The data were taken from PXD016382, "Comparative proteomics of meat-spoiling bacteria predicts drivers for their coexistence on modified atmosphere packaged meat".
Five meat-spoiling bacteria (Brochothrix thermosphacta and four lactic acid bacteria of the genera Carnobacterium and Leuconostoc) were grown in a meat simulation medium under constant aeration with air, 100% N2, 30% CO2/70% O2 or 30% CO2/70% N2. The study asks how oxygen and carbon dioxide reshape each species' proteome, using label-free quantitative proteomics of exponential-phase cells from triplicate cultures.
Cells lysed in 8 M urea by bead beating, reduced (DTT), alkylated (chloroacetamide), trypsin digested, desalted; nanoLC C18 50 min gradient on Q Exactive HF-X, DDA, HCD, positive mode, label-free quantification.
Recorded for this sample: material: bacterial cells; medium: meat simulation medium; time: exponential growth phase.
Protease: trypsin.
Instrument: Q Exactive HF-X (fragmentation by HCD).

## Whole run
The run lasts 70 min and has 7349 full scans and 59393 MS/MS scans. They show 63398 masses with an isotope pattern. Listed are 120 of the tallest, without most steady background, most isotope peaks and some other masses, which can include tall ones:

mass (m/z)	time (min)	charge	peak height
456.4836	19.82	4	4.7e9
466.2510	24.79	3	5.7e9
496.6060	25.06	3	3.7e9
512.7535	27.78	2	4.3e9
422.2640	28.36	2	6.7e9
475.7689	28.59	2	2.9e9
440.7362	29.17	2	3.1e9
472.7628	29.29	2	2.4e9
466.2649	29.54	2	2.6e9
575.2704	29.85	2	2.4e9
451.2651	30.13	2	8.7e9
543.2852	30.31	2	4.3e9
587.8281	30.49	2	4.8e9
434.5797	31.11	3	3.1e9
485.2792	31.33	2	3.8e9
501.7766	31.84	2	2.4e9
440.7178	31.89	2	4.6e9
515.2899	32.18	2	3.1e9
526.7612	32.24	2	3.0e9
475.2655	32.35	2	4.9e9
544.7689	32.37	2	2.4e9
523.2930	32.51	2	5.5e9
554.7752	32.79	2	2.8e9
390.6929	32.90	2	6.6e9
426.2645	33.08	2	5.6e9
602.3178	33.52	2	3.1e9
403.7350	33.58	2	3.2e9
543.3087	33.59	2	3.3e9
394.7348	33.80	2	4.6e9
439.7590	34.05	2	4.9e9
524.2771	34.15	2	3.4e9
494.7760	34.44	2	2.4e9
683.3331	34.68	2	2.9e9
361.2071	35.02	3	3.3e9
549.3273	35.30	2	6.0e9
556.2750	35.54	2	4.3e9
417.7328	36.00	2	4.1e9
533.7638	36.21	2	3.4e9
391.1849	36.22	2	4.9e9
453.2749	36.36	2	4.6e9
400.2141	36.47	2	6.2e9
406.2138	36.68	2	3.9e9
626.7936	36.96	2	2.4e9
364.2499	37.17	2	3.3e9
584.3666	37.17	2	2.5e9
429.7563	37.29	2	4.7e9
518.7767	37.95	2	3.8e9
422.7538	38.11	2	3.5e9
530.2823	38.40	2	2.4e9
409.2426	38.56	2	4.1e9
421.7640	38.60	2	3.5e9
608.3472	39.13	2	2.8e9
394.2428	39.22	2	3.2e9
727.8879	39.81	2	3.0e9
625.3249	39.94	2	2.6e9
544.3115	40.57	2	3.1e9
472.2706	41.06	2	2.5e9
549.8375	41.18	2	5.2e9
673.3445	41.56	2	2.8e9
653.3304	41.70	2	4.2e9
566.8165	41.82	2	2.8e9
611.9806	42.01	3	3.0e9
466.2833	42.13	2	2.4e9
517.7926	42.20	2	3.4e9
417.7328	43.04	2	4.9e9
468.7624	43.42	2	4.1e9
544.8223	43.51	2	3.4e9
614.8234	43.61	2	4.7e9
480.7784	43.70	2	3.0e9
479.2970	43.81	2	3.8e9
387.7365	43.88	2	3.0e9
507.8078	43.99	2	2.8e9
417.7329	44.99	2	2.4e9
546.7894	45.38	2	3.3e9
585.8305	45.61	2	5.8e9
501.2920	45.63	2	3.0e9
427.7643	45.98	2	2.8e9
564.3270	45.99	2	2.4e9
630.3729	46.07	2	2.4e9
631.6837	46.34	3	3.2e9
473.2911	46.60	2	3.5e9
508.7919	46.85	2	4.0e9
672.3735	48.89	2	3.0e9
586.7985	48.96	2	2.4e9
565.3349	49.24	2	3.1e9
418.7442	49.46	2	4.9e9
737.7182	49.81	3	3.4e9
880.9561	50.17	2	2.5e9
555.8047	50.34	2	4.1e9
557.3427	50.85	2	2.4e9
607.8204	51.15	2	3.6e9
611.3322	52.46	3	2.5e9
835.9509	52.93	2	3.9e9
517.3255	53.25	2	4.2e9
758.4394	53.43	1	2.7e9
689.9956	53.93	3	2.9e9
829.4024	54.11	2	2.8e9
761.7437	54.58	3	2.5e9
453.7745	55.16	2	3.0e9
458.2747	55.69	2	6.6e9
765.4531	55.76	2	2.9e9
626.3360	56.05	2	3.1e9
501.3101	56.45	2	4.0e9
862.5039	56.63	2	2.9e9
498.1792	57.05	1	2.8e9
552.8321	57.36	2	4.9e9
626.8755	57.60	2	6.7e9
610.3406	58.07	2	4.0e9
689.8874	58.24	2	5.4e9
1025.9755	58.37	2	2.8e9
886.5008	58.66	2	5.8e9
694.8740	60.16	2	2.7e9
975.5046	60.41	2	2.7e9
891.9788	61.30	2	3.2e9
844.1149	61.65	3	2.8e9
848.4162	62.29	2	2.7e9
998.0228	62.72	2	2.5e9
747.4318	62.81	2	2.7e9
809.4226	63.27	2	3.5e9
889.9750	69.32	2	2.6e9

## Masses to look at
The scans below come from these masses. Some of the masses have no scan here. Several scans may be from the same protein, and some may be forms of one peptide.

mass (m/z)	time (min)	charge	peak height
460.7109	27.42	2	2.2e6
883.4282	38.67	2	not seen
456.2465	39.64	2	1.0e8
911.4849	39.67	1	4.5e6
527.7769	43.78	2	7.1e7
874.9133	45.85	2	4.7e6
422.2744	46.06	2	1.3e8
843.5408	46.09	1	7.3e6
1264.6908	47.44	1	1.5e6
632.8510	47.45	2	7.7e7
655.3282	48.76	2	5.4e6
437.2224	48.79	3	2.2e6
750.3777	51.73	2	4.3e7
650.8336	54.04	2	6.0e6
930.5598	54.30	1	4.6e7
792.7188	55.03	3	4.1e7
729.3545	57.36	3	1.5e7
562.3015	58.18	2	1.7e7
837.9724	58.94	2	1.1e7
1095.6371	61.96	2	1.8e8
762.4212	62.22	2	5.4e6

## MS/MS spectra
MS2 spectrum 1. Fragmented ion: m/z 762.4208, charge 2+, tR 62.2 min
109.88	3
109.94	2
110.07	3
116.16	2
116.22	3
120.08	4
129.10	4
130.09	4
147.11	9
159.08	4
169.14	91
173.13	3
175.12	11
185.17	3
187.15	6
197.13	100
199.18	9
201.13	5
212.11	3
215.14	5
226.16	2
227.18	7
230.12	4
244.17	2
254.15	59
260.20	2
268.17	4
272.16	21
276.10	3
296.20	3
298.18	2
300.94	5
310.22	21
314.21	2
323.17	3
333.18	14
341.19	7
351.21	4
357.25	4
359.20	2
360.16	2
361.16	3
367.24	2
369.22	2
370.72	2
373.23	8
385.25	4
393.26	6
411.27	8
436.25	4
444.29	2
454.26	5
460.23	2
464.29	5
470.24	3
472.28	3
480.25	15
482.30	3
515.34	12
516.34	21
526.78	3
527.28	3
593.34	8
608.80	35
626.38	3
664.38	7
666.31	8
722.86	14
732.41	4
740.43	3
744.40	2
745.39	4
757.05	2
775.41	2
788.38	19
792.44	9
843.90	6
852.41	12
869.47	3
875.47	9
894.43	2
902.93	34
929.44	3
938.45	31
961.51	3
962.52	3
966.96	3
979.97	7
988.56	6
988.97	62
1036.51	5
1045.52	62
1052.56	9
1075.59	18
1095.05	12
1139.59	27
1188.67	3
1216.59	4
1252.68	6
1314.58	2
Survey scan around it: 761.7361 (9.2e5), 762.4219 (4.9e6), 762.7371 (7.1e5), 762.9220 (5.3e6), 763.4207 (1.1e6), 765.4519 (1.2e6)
Suggested sequence: GTLLSIM(ox)QALFGEK
Estimated probability: 0.99
Source protein: Phenylalanine--tRNA ligase alpha subunit (pheS, A0ABP2B6P2)
Assigned peaks: 254.15 (b3-H2O) | 1139.59 (y10) | 272.16 (b3) | 1075.59 (y10-CH4SO) | 480.25 (y4) | 333.18 (y3) | 792.44 (y7) | 875.47 (y8-CH4SO) | 147.11 (y1) | 1052.56 (y9) | 593.34 (y5) | 664.38 (y6) | 1252.68 (y11) | 988.56 (y9-CH4SO) | 129.10 (y1-H2O) | 357.25 (a4) | 385.25 (b4) | 732.41 (b7) | 120.08 (immonium F) | 130.09 (y1-NH3) | 159.08 (b2) | 472.28 (b5) | 1188.67 (y11-CH4SO) | 296.20 (internal-LLS-H2O) | 470.24 (y8 2+) | 527.28 (y9 2+ 13C) | 526.78 (y9 2+) | 314.21 (internal-LLS) | 367.24 (b4-H2O) | 775.41 (y7-NH3) | 444.29 (a5) | 460.23 (internal-IM(ox)QA) | 244.17 (a3)

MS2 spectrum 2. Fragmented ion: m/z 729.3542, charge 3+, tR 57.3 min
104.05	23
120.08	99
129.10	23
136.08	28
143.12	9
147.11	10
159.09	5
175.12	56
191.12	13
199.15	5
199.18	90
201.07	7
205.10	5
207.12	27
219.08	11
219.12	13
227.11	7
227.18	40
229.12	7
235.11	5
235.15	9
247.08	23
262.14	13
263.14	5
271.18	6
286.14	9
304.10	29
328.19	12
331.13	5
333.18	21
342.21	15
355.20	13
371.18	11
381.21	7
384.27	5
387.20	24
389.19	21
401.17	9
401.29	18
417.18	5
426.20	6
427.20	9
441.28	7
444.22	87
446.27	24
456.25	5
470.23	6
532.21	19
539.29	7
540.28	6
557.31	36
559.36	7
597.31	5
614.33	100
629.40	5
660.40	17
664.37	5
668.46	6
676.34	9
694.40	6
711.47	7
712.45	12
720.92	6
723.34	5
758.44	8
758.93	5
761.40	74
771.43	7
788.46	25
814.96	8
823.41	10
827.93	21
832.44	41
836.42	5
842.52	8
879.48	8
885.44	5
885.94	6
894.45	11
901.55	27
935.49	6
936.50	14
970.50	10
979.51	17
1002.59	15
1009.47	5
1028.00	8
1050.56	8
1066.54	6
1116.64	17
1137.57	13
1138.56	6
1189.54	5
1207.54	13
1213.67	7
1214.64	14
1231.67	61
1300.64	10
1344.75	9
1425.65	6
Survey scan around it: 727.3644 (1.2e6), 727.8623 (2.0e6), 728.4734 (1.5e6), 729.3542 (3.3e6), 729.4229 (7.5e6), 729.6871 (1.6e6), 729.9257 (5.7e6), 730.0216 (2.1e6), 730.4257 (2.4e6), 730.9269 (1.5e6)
Suggested sequence: MDGIDPEKYSAFAFGLGPDR
Estimated probability: 0.99
Source protein: Phenylalanine--tRNA ligase alpha subunit (pheS, A0ABP2B6P2)
Assigned peaks: 614.33 (y6) | 120.08 (immonium F) | 444.22 (y4) | 761.40 (y7) | 175.12 (y1) | 832.44 (y8) | 557.31 (y5) | 304.10 (b3) | 136.08 (immonium Y) | 387.20 (y3) | 247.08 (b2) | 104.05 (immonium M) | 389.19 (a4) | 827.93 (y15 2+) | 532.21 (b5) | 979.51 (y9) | 1207.54 (b11) | 191.12 (internal-AF-CO) | 355.20 (internal-PEK) | 1137.57 (y11) | 219.12 (internal-AF) | 219.08 (a2) | 970.50 (y18 2+) | 1300.64 (y12) | 286.14 (internal-DGI) | 676.34 (internal-PEKYSA) | 427.20 (y4-NH3) | 401.17 (internal-DGID) | 1028.00 (y19 2+) | 1050.56 (y10) | 381.21 (y7 2+) | 227.11 (internal-PE) | 229.12 (internal-ID) | 540.28 (y5-NH3) | 885.94 (y16 2+ 13C) | 1425.65 (b13) | 470.23 (internal-DPEK) | 597.31 (y6-NH3) | 205.10 (internal-FG) | 1189.54 (b11-H2O) | 417.18 (b4) | 885.44 (y16 2+)
Probable second peptide in the scan: ILDNTLQTILADK (2+), giving 147.11 (y1) | 227.18 (b2) | 262.14 (y2) | 333.18 (y3) | 342.21 (b3) | 446.27 (y4) | 456.25 (b4) | 660.40 (y6) | 788.46 (y7) | 901.55 (y8) | 1002.59 (y9) | 1116.64 (y10) | 1231.67 (y11) | 1344.75 (y12)

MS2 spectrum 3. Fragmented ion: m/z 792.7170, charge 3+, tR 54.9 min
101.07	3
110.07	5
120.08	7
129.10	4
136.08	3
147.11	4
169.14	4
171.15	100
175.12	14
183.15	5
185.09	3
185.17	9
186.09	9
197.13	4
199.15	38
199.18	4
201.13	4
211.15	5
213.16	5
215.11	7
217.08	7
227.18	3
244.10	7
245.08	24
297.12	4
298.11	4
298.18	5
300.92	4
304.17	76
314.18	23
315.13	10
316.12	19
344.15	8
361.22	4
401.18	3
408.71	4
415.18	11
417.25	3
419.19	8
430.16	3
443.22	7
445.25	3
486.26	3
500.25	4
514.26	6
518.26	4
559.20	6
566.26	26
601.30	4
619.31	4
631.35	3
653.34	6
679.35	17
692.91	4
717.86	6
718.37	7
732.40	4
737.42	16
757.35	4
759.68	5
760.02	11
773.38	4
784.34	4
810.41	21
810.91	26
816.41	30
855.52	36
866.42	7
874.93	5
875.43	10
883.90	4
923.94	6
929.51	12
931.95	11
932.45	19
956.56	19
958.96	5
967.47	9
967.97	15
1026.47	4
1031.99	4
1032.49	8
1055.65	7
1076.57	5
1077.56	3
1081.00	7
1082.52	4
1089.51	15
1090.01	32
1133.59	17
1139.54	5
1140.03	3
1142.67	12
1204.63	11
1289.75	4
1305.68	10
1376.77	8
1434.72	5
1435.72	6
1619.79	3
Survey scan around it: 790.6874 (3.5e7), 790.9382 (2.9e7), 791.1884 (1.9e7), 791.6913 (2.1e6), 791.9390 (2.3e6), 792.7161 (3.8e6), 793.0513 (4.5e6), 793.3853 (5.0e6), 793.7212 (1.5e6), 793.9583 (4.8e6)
Suggested sequence: VVDEANEGQETAGFIHIFDER
Estimated probability: 0.99
Source protein: DUF3013 family protein (C122C_1592, A0ABP2BAG4)
Assigned peaks: 171.15 (a2) | 304.17 (y2) | 199.15 (b2) | 1090.01 (y19 2+ 13C) | 816.41 (y6) | 810.91 (y14 2+ 13C) | 566.26 (y4) | 245.08 (internal-DE) | 314.18 (b3) | 810.41 (y14 2+) | 932.45 (y16 2+ 13C) | 316.12 (internal-DEA) | 1133.59 (y9) | 679.35 (y5) | 967.97 (y17 2+ 13C) | 1089.51 (y19 2+) | 175.12 (y1) | 929.51 (y7) | 1204.63 (y10) | 931.95 (y16 2+) | 1305.68 (y11) | 315.13 (internal-EAN) | 875.43 (y15 2+ 13C) | 186.09 (internal-AN) | 967.47 (y17 2+) | 1032.49 (y18 2+ 13C) | 344.15 (internal-VDE) | 419.19 (y3) | 866.42 (y15-NH3 2+) | 120.08 (immonium F) | 443.22 (b4) | 718.37 (y12 2+ 13C) | 1081.00 (y19-NH3 2+) | 217.08 (internal-DE-CO) | 244.10 (internal-NE) | 215.11 (internal-VD) | 1435.72 (y12 13C) | 514.26 (b5) | 717.86 (y12 2+) | 653.34 (y11 2+) | 1434.72 (y12) | 874.93 (y15 2+) | 958.96 (y17-NH3 2+) | 1076.57 (y8) | 110.07 (immonium H) | 773.38 (y13-NH3 2+) | 297.12 (internal-EAN-H2O) | 1031.99 (y18 2+) | 408.71 (y6 2+) | 298.11 (internal-DEA-H2O) | 757.35 (b7) | 486.26 (a5) | 430.16 (internal-DEAN) | 401.18 (y3-H2O) | 1619.79 (y14) | 101.07 (immonium Q)

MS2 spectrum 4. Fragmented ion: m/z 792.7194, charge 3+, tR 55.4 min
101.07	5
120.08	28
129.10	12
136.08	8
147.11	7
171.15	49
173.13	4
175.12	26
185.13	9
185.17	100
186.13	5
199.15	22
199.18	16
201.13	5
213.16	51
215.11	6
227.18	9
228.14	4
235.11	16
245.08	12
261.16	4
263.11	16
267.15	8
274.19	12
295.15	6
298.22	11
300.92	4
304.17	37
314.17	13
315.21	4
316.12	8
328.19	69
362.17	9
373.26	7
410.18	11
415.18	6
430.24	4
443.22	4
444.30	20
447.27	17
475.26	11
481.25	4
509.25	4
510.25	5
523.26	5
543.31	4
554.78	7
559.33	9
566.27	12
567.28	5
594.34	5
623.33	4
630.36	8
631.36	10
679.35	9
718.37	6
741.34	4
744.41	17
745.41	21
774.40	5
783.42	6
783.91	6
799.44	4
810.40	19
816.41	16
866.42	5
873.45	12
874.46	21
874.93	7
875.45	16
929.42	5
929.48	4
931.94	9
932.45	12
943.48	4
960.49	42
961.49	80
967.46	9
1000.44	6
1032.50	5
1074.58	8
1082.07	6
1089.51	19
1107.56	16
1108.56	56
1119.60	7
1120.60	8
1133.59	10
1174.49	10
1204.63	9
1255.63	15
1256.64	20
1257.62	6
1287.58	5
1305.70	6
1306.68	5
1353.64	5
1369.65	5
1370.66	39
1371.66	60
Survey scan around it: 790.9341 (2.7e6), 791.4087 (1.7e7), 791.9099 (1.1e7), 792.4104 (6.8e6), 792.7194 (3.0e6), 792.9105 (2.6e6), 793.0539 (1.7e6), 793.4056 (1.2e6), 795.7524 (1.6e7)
Same precursor as scan 3 and at about the same time. The peaks in common include that scan's y7, y9, y10, y14 2+, y15 2+, y16 2+, y17 2+ and y19 2+.
Suggested sequence: VVDEANEGQETAGFIHIFDER
Estimated probability: 0.99
Source protein: DUF3013 family protein (C122C_1592, A0ABP2BAG4)
Assigned peaks: 171.15 (a2) | 304.17 (y2) | 120.08 (immonium F) | 175.12 (y1) | 199.15 (b2) | 810.40 (y14 2+) | 1089.51 (y19 2+) | 816.41 (y6) | 314.17 (b3) | 932.45 (y16 2+ 13C) | 566.27 (y4) | 1133.59 (y9) | 931.94 (y16 2+) | 1204.63 (y10) | 967.46 (y17 2+) | 679.35 (y5) | 316.12 (internal-DEA) | 874.93 (y15 2+) | 101.07 (immonium Q) | 866.42 (y15-NH3 2+) | 929.48 (y7) | 443.22 (b4)
Probable second peptide in the scan: IVDFFSENADAVVR (2+), giving 213.16 (b2) | 274.19 (y2) | 328.19 (b3) | 373.26 (y3) | 444.30 (y4) | 475.26 (b4) | 559.33 (y5) | 630.36 (y6) | 744.41 (y7) | 873.45 (y8) | 960.49 (y9) | 1107.56 (y10) | 1369.65 (y12)

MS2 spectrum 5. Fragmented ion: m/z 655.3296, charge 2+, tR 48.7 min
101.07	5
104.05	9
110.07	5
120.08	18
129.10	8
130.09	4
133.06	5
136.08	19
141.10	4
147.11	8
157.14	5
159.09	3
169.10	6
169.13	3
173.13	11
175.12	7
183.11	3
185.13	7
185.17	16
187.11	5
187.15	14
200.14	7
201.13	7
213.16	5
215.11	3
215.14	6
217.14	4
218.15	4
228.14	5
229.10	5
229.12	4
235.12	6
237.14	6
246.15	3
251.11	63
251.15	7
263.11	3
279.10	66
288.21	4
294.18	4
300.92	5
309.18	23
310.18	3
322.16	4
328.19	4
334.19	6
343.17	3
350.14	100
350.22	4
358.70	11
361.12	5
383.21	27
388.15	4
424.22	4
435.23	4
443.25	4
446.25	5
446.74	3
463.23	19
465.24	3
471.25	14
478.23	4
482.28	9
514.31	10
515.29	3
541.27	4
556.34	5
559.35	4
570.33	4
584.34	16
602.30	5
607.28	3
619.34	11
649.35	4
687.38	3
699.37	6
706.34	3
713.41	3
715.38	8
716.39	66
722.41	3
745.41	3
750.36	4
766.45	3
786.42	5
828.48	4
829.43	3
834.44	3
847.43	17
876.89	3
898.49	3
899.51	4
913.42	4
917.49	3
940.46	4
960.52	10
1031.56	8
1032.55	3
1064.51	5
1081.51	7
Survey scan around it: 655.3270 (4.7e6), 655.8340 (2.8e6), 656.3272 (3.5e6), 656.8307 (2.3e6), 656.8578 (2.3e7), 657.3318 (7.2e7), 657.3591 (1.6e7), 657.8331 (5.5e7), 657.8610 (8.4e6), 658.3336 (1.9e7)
Suggested sequence: DYALMPHVHIN
Estimated probability: 0.99
Source protein: DUF3013 family protein (C122C_1592, A0ABP2BAG4)
Assigned peaks: 350.14 (b3) | 279.10 (b2) | 716.39 (y6) | 251.11 (a2) | 383.21 (y3) | 463.23 (b4) | 136.08 (immonium Y) | 847.43 (y7) | 584.34 (internal-PHVHI) | 471.25 (internal-PHVH) | 619.34 (y5) | 358.70 (y6 2+) | 960.52 (y8) | 482.28 (y4) | 104.05 (immonium M) | 1031.56 (y9) | 185.13 (internal-AL) | 235.12 (internal-PH) | 334.19 (internal-PHV) | 699.37 (y6-NH3) | 237.14 (internal-HV) | 228.14 (y2-H2O) | 110.07 (immonium H) | 157.14 (internal-AL-CO) | 1064.51 (b9) | 133.06 (y1) | 229.12 (y2-NH3) | 424.22 (y7 2+) | 350.22 (internal-VHI) | 435.23 (a4) | 246.15 (y2) | 465.24 (internal-MPHV)

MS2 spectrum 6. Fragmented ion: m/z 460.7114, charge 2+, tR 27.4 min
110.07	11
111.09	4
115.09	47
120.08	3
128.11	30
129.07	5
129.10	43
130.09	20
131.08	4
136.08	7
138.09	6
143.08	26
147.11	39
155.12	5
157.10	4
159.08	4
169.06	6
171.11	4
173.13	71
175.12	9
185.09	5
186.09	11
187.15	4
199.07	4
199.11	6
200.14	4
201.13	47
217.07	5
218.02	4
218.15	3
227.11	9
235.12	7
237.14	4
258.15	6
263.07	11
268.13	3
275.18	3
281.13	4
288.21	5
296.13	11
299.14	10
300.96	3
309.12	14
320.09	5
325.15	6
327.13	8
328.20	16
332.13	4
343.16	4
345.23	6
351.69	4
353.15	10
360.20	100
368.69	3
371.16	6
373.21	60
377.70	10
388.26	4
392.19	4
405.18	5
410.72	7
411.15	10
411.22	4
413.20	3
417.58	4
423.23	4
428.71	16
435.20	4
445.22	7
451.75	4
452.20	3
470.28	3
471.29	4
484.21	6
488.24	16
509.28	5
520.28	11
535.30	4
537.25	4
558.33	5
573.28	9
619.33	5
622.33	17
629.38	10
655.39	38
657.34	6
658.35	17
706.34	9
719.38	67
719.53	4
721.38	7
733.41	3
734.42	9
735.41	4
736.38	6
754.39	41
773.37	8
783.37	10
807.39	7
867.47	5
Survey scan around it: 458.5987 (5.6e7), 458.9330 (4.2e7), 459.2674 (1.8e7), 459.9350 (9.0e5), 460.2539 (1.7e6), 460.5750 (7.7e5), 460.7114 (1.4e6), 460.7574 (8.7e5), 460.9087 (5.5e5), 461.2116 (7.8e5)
Suggested sequence: M(ox)DGIDPEK
Estimated probability: 0.99
Source protein: Phenylalanine--tRNA ligase alpha subunit (pheS, A0ABP2B6P2)
Assigned peaks: 373.21 (y3) | 129.10 (y1-H2O) | 147.11 (y1) | 130.09 (y1-NH3) | 658.35 (y6) | 428.71 (precursor-CH4SO 2+) | 488.24 (y4) | 263.07 (b2) | 773.37 (y7) | 484.21 (b5-CH4SO) | 258.15 (y2-H2O) | 320.09 (b3) | 199.07 (b2-CH4SO) | 452.20 (precursor-NH3 2+)

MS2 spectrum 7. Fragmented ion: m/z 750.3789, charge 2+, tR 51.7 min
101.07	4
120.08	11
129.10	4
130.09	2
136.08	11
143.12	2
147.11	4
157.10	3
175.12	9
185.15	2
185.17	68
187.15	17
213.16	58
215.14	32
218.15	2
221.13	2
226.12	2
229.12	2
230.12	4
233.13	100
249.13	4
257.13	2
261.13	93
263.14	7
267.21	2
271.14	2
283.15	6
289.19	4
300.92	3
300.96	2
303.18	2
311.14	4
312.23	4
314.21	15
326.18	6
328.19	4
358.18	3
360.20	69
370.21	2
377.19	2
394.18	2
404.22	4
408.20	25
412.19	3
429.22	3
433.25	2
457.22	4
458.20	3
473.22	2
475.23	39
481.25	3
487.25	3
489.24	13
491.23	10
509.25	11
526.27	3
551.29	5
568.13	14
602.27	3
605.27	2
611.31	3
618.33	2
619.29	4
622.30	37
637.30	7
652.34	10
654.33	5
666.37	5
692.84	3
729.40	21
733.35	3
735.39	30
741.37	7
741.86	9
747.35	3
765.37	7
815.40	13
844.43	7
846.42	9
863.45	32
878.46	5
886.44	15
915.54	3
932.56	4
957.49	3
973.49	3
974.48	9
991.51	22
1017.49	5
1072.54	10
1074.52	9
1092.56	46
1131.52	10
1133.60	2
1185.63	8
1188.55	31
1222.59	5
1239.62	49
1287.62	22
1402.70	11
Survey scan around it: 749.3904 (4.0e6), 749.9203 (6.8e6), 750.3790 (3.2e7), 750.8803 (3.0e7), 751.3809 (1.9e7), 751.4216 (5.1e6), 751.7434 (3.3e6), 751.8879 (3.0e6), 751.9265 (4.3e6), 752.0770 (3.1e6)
Suggested sequence: PYFTQQLFN(deam)GQR
Estimated probability: 0.99
Source protein: DUF3013 family protein (C122C_1592, A0ABP2BAG4)
Assigned peaks: 233.13 (a2) | 261.13 (b2) | 360.20 (y3) | 1239.62 (y10) | 1092.56 (y9) | 475.23 (y4) | 622.30 (y5) | 863.45 (y7) | 735.39 (y6) | 408.20 (b3) | 991.51 (y8) | 136.08 (immonium Y) | 1402.70 (y11) | 120.08 (immonium F) | 509.25 (b4) | 491.23 (b4-H2O) | 974.48 (y8-NH3) | 741.86 (precursor-NH3 2+) | 846.42 (y7-NH3) | 175.12 (y1) | 741.37 (precursor-H2O 2+) | 637.30 (b5) | 765.37 (b6) | 283.15 (internal-YF-CO) | 878.46 (b7) | 1222.59 (y10-NH3) | 457.22 (y4-H2O) | 619.29 (b5-H2O) | 101.07 (immonium Q) | 249.13 (internal-FT) | 230.12 (internal-TQ) | 311.14 (internal-YF) | 458.20 (y4-NH3) | 412.19 (internal-YFT) | 747.35 (b6-H2O) | 358.18 (internal-TQQ) | 692.84 (y11-H2O 2+) | 611.31 (y10-H2O 2+) | 481.25 (a4) | 303.18 (y2) | 377.19 (internal-FTQ) | 394.18 (internal-YFT-H2O) | 605.27 (y5-NH3) | 221.13 (internal-FT-CO) | 257.13 (internal-QQ) | 370.21 (internal-QQL)

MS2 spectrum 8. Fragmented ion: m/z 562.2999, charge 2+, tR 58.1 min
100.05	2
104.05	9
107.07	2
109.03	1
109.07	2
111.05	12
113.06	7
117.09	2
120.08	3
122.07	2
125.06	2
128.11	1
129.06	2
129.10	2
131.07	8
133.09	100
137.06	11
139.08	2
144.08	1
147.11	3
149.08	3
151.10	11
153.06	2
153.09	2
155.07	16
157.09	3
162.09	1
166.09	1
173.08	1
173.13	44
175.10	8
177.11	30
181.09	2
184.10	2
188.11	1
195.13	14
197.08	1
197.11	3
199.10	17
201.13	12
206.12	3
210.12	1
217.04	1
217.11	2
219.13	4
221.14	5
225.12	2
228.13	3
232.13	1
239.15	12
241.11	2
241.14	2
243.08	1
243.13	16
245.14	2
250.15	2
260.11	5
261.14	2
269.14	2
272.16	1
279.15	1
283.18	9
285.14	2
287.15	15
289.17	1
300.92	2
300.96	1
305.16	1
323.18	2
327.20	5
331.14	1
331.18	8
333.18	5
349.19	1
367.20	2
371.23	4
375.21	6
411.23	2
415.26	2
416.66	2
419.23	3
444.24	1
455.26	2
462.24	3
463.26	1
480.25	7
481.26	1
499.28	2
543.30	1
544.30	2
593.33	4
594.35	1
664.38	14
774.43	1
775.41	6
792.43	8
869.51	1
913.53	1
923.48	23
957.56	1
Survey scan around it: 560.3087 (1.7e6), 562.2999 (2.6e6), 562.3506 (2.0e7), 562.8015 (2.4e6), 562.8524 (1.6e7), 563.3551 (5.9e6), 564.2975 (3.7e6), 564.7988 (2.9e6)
Relative to scan 1, this peptide measures about 400.24 Da lighter. Shared peaks include that scan's y1, y3, y4, y5, y6 and y7.
Suggested sequence: SIMQALFGEK
Estimated probability: 0.99
Source protein: Phenylalanine--tRNA ligase alpha subunit (pheS, A0ABP2B6P2)
Assigned peaks: 173.13 (a2) | 923.48 (y8) | 664.38 (y6) | 201.13 (b2) | 104.05 (immonium M) | 792.43 (y7) | 480.25 (y4) | 775.41 (y7-NH3) | 333.18 (y3) | 593.33 (y5) | 462.24 (y8 2+) | 120.08 (immonium F) | 147.11 (y1) | 129.10 (y1-H2O) | 331.14 (internal-MQA) | 444.24 (internal-IMQA) | 774.43 (y7-H2O)

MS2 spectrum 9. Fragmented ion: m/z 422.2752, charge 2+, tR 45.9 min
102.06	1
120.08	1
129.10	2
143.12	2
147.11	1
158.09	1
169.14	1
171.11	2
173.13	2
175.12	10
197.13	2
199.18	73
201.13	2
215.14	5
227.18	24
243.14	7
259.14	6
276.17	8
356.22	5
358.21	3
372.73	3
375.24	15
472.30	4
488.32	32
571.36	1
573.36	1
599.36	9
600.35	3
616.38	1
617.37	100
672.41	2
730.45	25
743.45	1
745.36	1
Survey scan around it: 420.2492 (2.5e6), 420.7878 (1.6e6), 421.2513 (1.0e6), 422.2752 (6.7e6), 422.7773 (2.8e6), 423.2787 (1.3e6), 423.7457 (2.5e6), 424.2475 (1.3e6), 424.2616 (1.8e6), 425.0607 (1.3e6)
Suggested sequence: LLELVTR
Estimated probability: 0.99
Source protein: DUF3013 family protein (C122C_1592, A0ABP2BAG4)
Assigned peaks: 617.37 (y5) | 199.18 (a2) | 488.32 (y4) | 730.45 (y6) | 227.18 (b2) | 375.24 (y3) | 175.12 (y1) | 599.36 (y5-H2O) | 276.17 (y2) | 243.14 (internal-LE) | 259.14 (y2-NH3) | 356.22 (b3) | 215.14 (internal-LE-CO) | 358.21 (y3-NH3) | 173.13 (internal-VT-CO) | 201.13 (internal-VT) | 158.09 (y1-NH3) | 102.06 (immonium E)

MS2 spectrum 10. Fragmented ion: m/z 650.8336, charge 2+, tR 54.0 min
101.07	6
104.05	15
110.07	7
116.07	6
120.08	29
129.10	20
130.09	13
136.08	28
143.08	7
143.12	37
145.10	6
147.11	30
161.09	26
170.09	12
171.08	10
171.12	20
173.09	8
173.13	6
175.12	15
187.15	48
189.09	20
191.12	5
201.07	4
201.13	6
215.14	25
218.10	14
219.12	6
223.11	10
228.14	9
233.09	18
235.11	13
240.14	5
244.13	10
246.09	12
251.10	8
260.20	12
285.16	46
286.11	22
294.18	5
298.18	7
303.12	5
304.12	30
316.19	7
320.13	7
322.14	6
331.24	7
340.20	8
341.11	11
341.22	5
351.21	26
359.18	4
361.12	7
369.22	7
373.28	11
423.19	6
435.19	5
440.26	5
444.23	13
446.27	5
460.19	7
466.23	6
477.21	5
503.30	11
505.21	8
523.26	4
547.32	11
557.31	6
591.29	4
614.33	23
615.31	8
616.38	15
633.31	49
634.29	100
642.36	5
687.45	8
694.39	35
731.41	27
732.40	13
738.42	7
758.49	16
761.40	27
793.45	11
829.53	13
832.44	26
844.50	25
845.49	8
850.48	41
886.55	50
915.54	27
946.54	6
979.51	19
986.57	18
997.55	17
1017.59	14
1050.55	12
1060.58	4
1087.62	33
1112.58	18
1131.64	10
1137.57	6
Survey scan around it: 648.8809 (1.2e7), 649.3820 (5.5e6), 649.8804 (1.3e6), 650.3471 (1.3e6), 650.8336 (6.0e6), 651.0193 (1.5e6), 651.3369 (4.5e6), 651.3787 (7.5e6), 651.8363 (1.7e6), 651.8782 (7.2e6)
Against scan 2, this peptide measures about 885.39 Da lighter. Shared peaks include scan 2's y1, y4, y5, y6, y7, y8, y9 and y10.
Suggested sequence: YSAFAFGLGPDR
Estimated probability: 0.90
Source protein: Phenylalanine--tRNA ligase alpha subunit (pheS, A0ABP2B6P2)
Assigned peaks: 120.08 (immonium F) | 136.08 (immonium Y) | 761.40 (y7) | 832.44 (y8) | 614.33 (y6) | 979.51 (y9) | 233.09 (b2-H2O) | 175.12 (y1) | 444.23 (y4) | 1050.55 (y10) | 223.11 (a2) | 251.10 (b2) | 322.14 (b3) | 557.31 (y5)
Probable second peptide in the scan: GINMGAANSILIK (2+), giving 147.11 (y1) | 171.12 (b2) | 260.20 (y2) | 285.16 (b3) | 373.28 (y3) | 687.45 (y6) | 758.49 (y7) | 829.53 (y8) | 886.55 (y9) | 1017.59 (y10) | 1131.64 (y11)

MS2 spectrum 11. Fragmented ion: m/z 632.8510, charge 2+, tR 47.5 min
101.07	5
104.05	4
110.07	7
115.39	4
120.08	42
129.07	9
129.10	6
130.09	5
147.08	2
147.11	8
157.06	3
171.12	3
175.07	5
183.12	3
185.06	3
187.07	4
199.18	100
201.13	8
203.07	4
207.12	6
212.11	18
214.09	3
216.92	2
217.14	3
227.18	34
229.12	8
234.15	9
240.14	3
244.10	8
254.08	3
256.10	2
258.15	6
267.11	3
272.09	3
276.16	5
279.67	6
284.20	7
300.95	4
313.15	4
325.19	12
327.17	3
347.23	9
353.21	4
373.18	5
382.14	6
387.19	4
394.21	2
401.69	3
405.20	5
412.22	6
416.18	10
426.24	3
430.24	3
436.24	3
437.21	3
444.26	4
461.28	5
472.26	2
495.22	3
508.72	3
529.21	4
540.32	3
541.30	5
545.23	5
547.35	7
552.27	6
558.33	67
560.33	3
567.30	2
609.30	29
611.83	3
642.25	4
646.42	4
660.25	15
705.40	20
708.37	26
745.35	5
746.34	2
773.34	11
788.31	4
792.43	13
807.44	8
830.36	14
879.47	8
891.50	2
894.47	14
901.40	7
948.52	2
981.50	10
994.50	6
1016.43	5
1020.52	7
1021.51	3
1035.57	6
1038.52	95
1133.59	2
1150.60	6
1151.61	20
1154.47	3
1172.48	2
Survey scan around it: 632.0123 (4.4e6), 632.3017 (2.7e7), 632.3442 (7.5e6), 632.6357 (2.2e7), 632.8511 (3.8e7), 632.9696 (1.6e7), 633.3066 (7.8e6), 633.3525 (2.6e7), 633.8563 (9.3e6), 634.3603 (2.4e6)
Suggested sequence: ILGSSVVGFEEK
Estimated probability: 0.99
Source protein: DUF3013 family protein (C122C_1592, A0ABP2BAG4)
Assigned peaks: 199.18 (a2) | 1038.52 (y10) | 120.08 (immonium F) | 227.18 (b2) | 609.30 (y5) | 708.37 (y6) | 1151.61 (y11) | 894.47 (y8) | 981.50 (y9) | 147.11 (y1) | 807.44 (y7) | 1020.52 (y10-H2O) | 284.20 (b3) | 129.10 (y1-H2O) | 258.15 (y2-H2O) | 552.27 (y4) | 276.16 (y2) | 175.07 (internal-SS) | 405.20 (y3) | 130.09 (y1-NH3) | 387.19 (y3-H2O) | 157.06 (internal-SS-H2O) | 171.12 (internal-LG) | 1021.51 (y10-NH3) | 1133.59 (y11-H2O) | 147.08 (internal-SS-CO) | 567.30 (y11-H2O 2+)
Probable second peptide in the scan: MFHEDIGADSSFPNLSK (3+), giving 234.15 (y2) | 347.23 (y3) | 416.18 (b3) | 461.28 (y4) | 545.23 (b4) | 558.33 (y5) | 660.25 (b5) | 705.40 (y6) | 773.34 (b6) | 792.43 (y7) | 830.36 (b7) | 879.47 (y8) | 901.40 (b8) | 994.50 (y9) | 1016.43 (b9)

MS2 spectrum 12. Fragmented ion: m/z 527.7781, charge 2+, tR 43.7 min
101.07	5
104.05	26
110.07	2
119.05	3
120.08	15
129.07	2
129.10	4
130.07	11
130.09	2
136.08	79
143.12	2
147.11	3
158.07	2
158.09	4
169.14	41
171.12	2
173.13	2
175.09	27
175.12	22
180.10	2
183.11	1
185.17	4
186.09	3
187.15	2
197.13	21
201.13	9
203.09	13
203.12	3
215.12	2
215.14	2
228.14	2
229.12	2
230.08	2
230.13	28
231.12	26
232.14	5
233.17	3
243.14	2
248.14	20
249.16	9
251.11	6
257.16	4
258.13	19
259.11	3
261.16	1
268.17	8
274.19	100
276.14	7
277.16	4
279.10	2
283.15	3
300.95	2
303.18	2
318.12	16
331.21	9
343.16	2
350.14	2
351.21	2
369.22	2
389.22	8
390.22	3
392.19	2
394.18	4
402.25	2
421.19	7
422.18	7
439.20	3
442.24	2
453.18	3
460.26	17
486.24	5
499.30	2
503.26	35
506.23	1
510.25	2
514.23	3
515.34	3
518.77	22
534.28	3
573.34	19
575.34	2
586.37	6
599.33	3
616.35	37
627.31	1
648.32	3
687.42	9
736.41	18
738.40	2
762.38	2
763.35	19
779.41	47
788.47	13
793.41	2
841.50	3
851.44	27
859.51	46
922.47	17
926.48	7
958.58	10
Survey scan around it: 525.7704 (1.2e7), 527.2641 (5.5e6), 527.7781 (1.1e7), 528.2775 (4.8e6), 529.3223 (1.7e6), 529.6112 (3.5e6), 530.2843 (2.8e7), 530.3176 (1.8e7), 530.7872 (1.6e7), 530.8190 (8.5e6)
Suggested sequence: QFYLNDVR
Estimated probability: 0.99
Source protein: Phenylalanine--tRNA ligase alpha subunit (pheS, A0ABP2B6P2)
Assigned peaks: 274.19 (y2) | 136.08 (immonium Y) | 779.41 (y6) | 616.35 (y5) | 503.26 (y4) | 518.77 (precursor-H2O 2+) | 175.12 (y1) | 248.14 (a2) | 258.13 (b2-H2O) | 763.35 (b6-H2O) | 120.08 (immonium F) | 249.16 (internal-YL-CO) | 389.22 (y3) | 421.19 (b3-H2O) | 926.48 (y7) | 422.18 (b3-NH3) | 276.14 (b2) | 101.07 (a1) | 486.24 (y4-NH3) | 257.16 (y2-NH3) | 277.16 (internal-YL) | 158.09 (y1-NH3) | 439.20 (b3) | 599.33 (y5-NH3) | 534.28 (b4-H2O) | 648.32 (b5-H2O) | 762.38 (y6-NH3) | 228.14 (internal-LN) | 343.16 (internal-LND) | 230.08 (internal-ND) | 506.23 (internal-YLND)

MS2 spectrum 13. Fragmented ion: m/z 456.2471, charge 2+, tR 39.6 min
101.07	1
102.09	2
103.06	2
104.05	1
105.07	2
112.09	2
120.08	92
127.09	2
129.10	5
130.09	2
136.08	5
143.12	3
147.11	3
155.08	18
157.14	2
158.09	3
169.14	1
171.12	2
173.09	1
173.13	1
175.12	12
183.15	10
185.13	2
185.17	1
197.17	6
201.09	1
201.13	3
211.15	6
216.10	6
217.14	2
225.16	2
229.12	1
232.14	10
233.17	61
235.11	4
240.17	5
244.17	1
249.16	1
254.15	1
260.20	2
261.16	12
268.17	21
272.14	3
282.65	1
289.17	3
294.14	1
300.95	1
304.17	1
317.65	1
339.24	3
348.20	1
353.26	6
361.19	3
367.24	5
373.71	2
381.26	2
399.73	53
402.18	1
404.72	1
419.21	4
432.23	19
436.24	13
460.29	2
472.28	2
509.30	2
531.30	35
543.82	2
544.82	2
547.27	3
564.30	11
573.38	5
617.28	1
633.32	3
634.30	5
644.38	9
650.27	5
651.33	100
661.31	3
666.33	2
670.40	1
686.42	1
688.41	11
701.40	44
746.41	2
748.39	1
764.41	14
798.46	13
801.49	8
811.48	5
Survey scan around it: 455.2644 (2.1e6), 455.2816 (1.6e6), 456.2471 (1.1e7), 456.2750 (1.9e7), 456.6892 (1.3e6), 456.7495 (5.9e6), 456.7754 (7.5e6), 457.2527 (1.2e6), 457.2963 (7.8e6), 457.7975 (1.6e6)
Suggested sequence: FLSQFNR
Estimated probability: 0.99
Source protein: Phenylalanine--tRNA ligase alpha subunit (pheS, A0ABP2B6P2)
Assigned peaks: 651.33 (y5) | 120.08 (immonium F) | 233.17 (a2) | 764.41 (y6) | 436.24 (y3) | 261.16 (b2) | 175.12 (y1) | 564.30 (y4) | 216.10 (internal-SQ) | 634.30 (y5-NH3) | 419.21 (y3-NH3) | 547.27 (y4-NH3) | 289.17 (y2) | 201.13 (internal-LS) | 272.14 (y2-NH3) | 633.32 (y5-H2O) | 158.09 (y1-NH3) | 746.41 (y6-H2O) | 112.09 (immonium R-NH3) | 373.71 (y6-H2O 2+) | 173.13 (internal-LS-CO) | 317.65 (y5-NH3 2+) | 101.07 (immonium Q) | 282.65 (y4 2+) | 348.20 (b3)
Probable second peptide in the scan: LPGIVAEGR (2+), giving 211.15 (b2) | 232.14 (y2) | 268.17 (b3) | 361.19 (y3) | 381.26 (b4) | 432.23 (y4) | 531.30 (y5) | 644.38 (y6) | 701.40 (y7) | 798.46 (y8)

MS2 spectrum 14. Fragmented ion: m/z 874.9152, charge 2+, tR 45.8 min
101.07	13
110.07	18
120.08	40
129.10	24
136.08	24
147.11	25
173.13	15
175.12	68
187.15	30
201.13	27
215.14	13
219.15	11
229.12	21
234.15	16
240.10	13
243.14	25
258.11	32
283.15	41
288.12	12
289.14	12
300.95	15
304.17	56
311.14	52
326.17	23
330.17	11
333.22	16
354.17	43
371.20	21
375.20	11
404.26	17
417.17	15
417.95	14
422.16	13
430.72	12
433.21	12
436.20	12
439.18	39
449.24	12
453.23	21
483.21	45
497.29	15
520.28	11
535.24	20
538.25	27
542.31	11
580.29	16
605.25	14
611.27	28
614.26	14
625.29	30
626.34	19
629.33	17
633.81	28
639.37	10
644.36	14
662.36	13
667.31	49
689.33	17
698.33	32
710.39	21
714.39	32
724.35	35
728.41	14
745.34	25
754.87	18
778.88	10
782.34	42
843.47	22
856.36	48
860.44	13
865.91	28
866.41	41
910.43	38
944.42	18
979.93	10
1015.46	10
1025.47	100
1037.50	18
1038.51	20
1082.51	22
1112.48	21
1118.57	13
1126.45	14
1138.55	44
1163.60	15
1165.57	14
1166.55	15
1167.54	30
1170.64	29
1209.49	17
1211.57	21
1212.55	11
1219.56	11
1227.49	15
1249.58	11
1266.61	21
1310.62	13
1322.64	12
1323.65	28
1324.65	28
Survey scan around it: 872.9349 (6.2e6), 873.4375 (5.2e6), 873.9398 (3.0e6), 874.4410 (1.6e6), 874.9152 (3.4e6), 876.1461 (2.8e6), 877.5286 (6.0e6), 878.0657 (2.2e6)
Suggested sequence: (pyro)-QEIEQIDKDSFEER
Estimated probability: 0.99
Source protein: DUF3013 family protein (C122C_1592, A0ABP2BAG4)
Assigned peaks: 1025.47 (y8) | 175.12 (y1) | 304.17 (y2) | 667.31 (y5) | 483.21 (b4) | 1138.55 (y9) | 354.17 (b3) | 782.34 (y6) | 866.41 (precursor-NH3 2+) | 120.08 (immonium F) | 910.43 (y7) | 724.35 (b6) | 698.33 (y11 2+) | 625.29 (y10-NH3 2+) | 611.27 (b5) | 865.91 (precursor-H2O 2+) | 633.81 (y10 2+) | 326.17 (a3) | 1082.51 (b9) | 1266.61 (y10) | 371.20 (internal-IEQ) | 754.87 (y12 2+) | 689.33 (y11-H2O 2+) | 101.07 (immonium Q) | 433.21 (y3) | 1249.58 (y10-NH3)
Probable second peptide in the scan: DWHVVSEETFENEK (2+), giving 147.11 (y1) | 439.18 (b3) | 538.25 (b4) | 1112.48 (y9) | 1310.62 (y11)

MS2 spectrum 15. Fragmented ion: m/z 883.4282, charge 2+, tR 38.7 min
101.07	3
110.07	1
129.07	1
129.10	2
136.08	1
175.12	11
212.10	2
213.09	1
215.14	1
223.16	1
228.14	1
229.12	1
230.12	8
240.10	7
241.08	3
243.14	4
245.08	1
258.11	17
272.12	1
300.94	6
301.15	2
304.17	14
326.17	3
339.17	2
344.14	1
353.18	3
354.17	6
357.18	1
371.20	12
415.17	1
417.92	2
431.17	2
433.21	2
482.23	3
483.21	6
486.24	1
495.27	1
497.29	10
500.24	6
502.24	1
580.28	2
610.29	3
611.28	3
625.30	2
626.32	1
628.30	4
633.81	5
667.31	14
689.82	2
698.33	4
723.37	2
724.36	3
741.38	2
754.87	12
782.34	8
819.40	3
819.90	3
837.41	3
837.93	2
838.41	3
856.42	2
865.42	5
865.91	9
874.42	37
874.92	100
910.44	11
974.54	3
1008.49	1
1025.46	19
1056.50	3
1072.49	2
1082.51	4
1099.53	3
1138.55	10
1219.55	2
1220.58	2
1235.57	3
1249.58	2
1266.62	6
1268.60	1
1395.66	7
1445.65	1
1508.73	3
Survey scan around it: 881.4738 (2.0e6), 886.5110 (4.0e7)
Compared with scan 14, the neutral mass is about 17.03 Da heavier. Shared peaks include scan 14's y6, y7, y8, y9, y10, y10 2+, y11 2+ and y12 2+. Shifted by that mass: scan 14's b3 to 371.20, b4 to 500.24, b5 to 628.30, b6 to 741.38, b9 to 1099.53.
Suggested sequence: QEIEQIDKDSFEER
Estimated probability: 0.99
Source protein: DUF3013 family protein (C122C_1592, A0ABP2BAG4)
Assigned peaks: 874.92 (precursor-NH3 2+) | 874.42 (precursor-H2O 2+) | 1025.46 (y8) | 258.11 (b2) | 304.17 (y2) | 667.31 (y5) | 371.20 (b3) | 754.87 (y12 2+) | 910.44 (y7) | 175.12 (y1) | 1138.55 (y9) | 782.34 (y6) | 230.12 (a2) | 240.10 (b2-H2O) | 1395.66 (y11) | 354.17 (b3-NH3) | 1266.62 (y10) | 483.21 (b4-NH3) | 500.24 (b4) | 633.81 (y10 2+) | 628.30 (b5) | 698.33 (y11 2+) | 243.14 (internal-EI) | 1082.51 (b9-NH3) | 819.90 (y13 2+ 13C) | 353.18 (b3-H2O) | 724.36 (b6-NH3) | 482.23 (b4-H2O) | 838.41 (b7-H2O) | 611.28 (b5-NH3) | 101.07 (a1) | 1508.73 (y12) | 819.40 (y13 2+) | 1099.53 (b9) | 241.08 (b2-NH3) | 610.29 (b5-H2O) | 625.30 (y10-NH3 2+) | 580.28 (y4) | 723.37 (b6-H2O) | 1249.58 (y10-NH3) | 689.82 (y11-NH3 2+) | 741.38 (b6) | 856.42 (b7) | 433.21 (y3) | 1445.65 (b12-NH3) | 215.14 (internal-EI-CO) | 357.18 (internal-QID) | 229.12 (internal-ID)

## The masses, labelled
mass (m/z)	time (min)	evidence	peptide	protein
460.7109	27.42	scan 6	M(ox)DGIDPEK	pheS
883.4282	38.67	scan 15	QEIEQIDKDSFEER	DUF3013 family protein (A0ABP2BAG4)
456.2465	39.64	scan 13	FLSQFNR	pheS
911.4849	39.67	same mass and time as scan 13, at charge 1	FLSQFNR	pheS
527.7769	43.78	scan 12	QFYLNDVR	pheS
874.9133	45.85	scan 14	(pyro)-QEIEQIDKDSFEER	DUF3013 family protein (A0ABP2BAG4)
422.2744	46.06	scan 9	LLELVTR	DUF3013 family protein (A0ABP2BAG4)
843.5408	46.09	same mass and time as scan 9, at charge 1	LLELVTR	DUF3013 family protein (A0ABP2BAG4)
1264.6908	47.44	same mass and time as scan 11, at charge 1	ILGSSVVGFEEK	DUF3013 family protein (A0ABP2BAG4)
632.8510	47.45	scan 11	ILGSSVVGFEEK	DUF3013 family protein (A0ABP2BAG4)
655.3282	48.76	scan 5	DYALMPHVHIN	DUF3013 family protein (A0ABP2BAG4)
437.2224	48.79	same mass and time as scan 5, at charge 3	DYALMPHVHIN	DUF3013 family protein (A0ABP2BAG4)
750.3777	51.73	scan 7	PYFTQQLFN(deam)GQR	DUF3013 family protein (A0ABP2BAG4)
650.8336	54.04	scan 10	YSAFAFGLGPDR	pheS
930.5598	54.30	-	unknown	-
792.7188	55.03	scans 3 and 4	VVDEANEGQETAGFIHIFDER	DUF3013 family protein (A0ABP2BAG4)
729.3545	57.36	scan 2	MDGIDPEKYSAFAFGLGPDR	pheS
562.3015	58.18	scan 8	SIMQALFGEK	pheS
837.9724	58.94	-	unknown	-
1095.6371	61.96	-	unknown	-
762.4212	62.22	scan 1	GTLLSIM(ox)QALFGEK	pheS

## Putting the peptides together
- Scans 1, 2, 6, 8, 10, 12 and 13: 7 peptides of Phenylalanine--tRNA ligase alpha subunit (pheS, A0ABP2B6P2). These scans cover residues 234-247, 300-319 and 332-346 of its 349 residues.
- Scans 3, 4, 5, 7, 9, 11, 14 and 15: 6 peptides of DUF3013 family protein (C122C_1592, A0ABP2BAG4). These scans cover residues 2-13, 19-39, 100-110 and 118-150 of its 180 residues.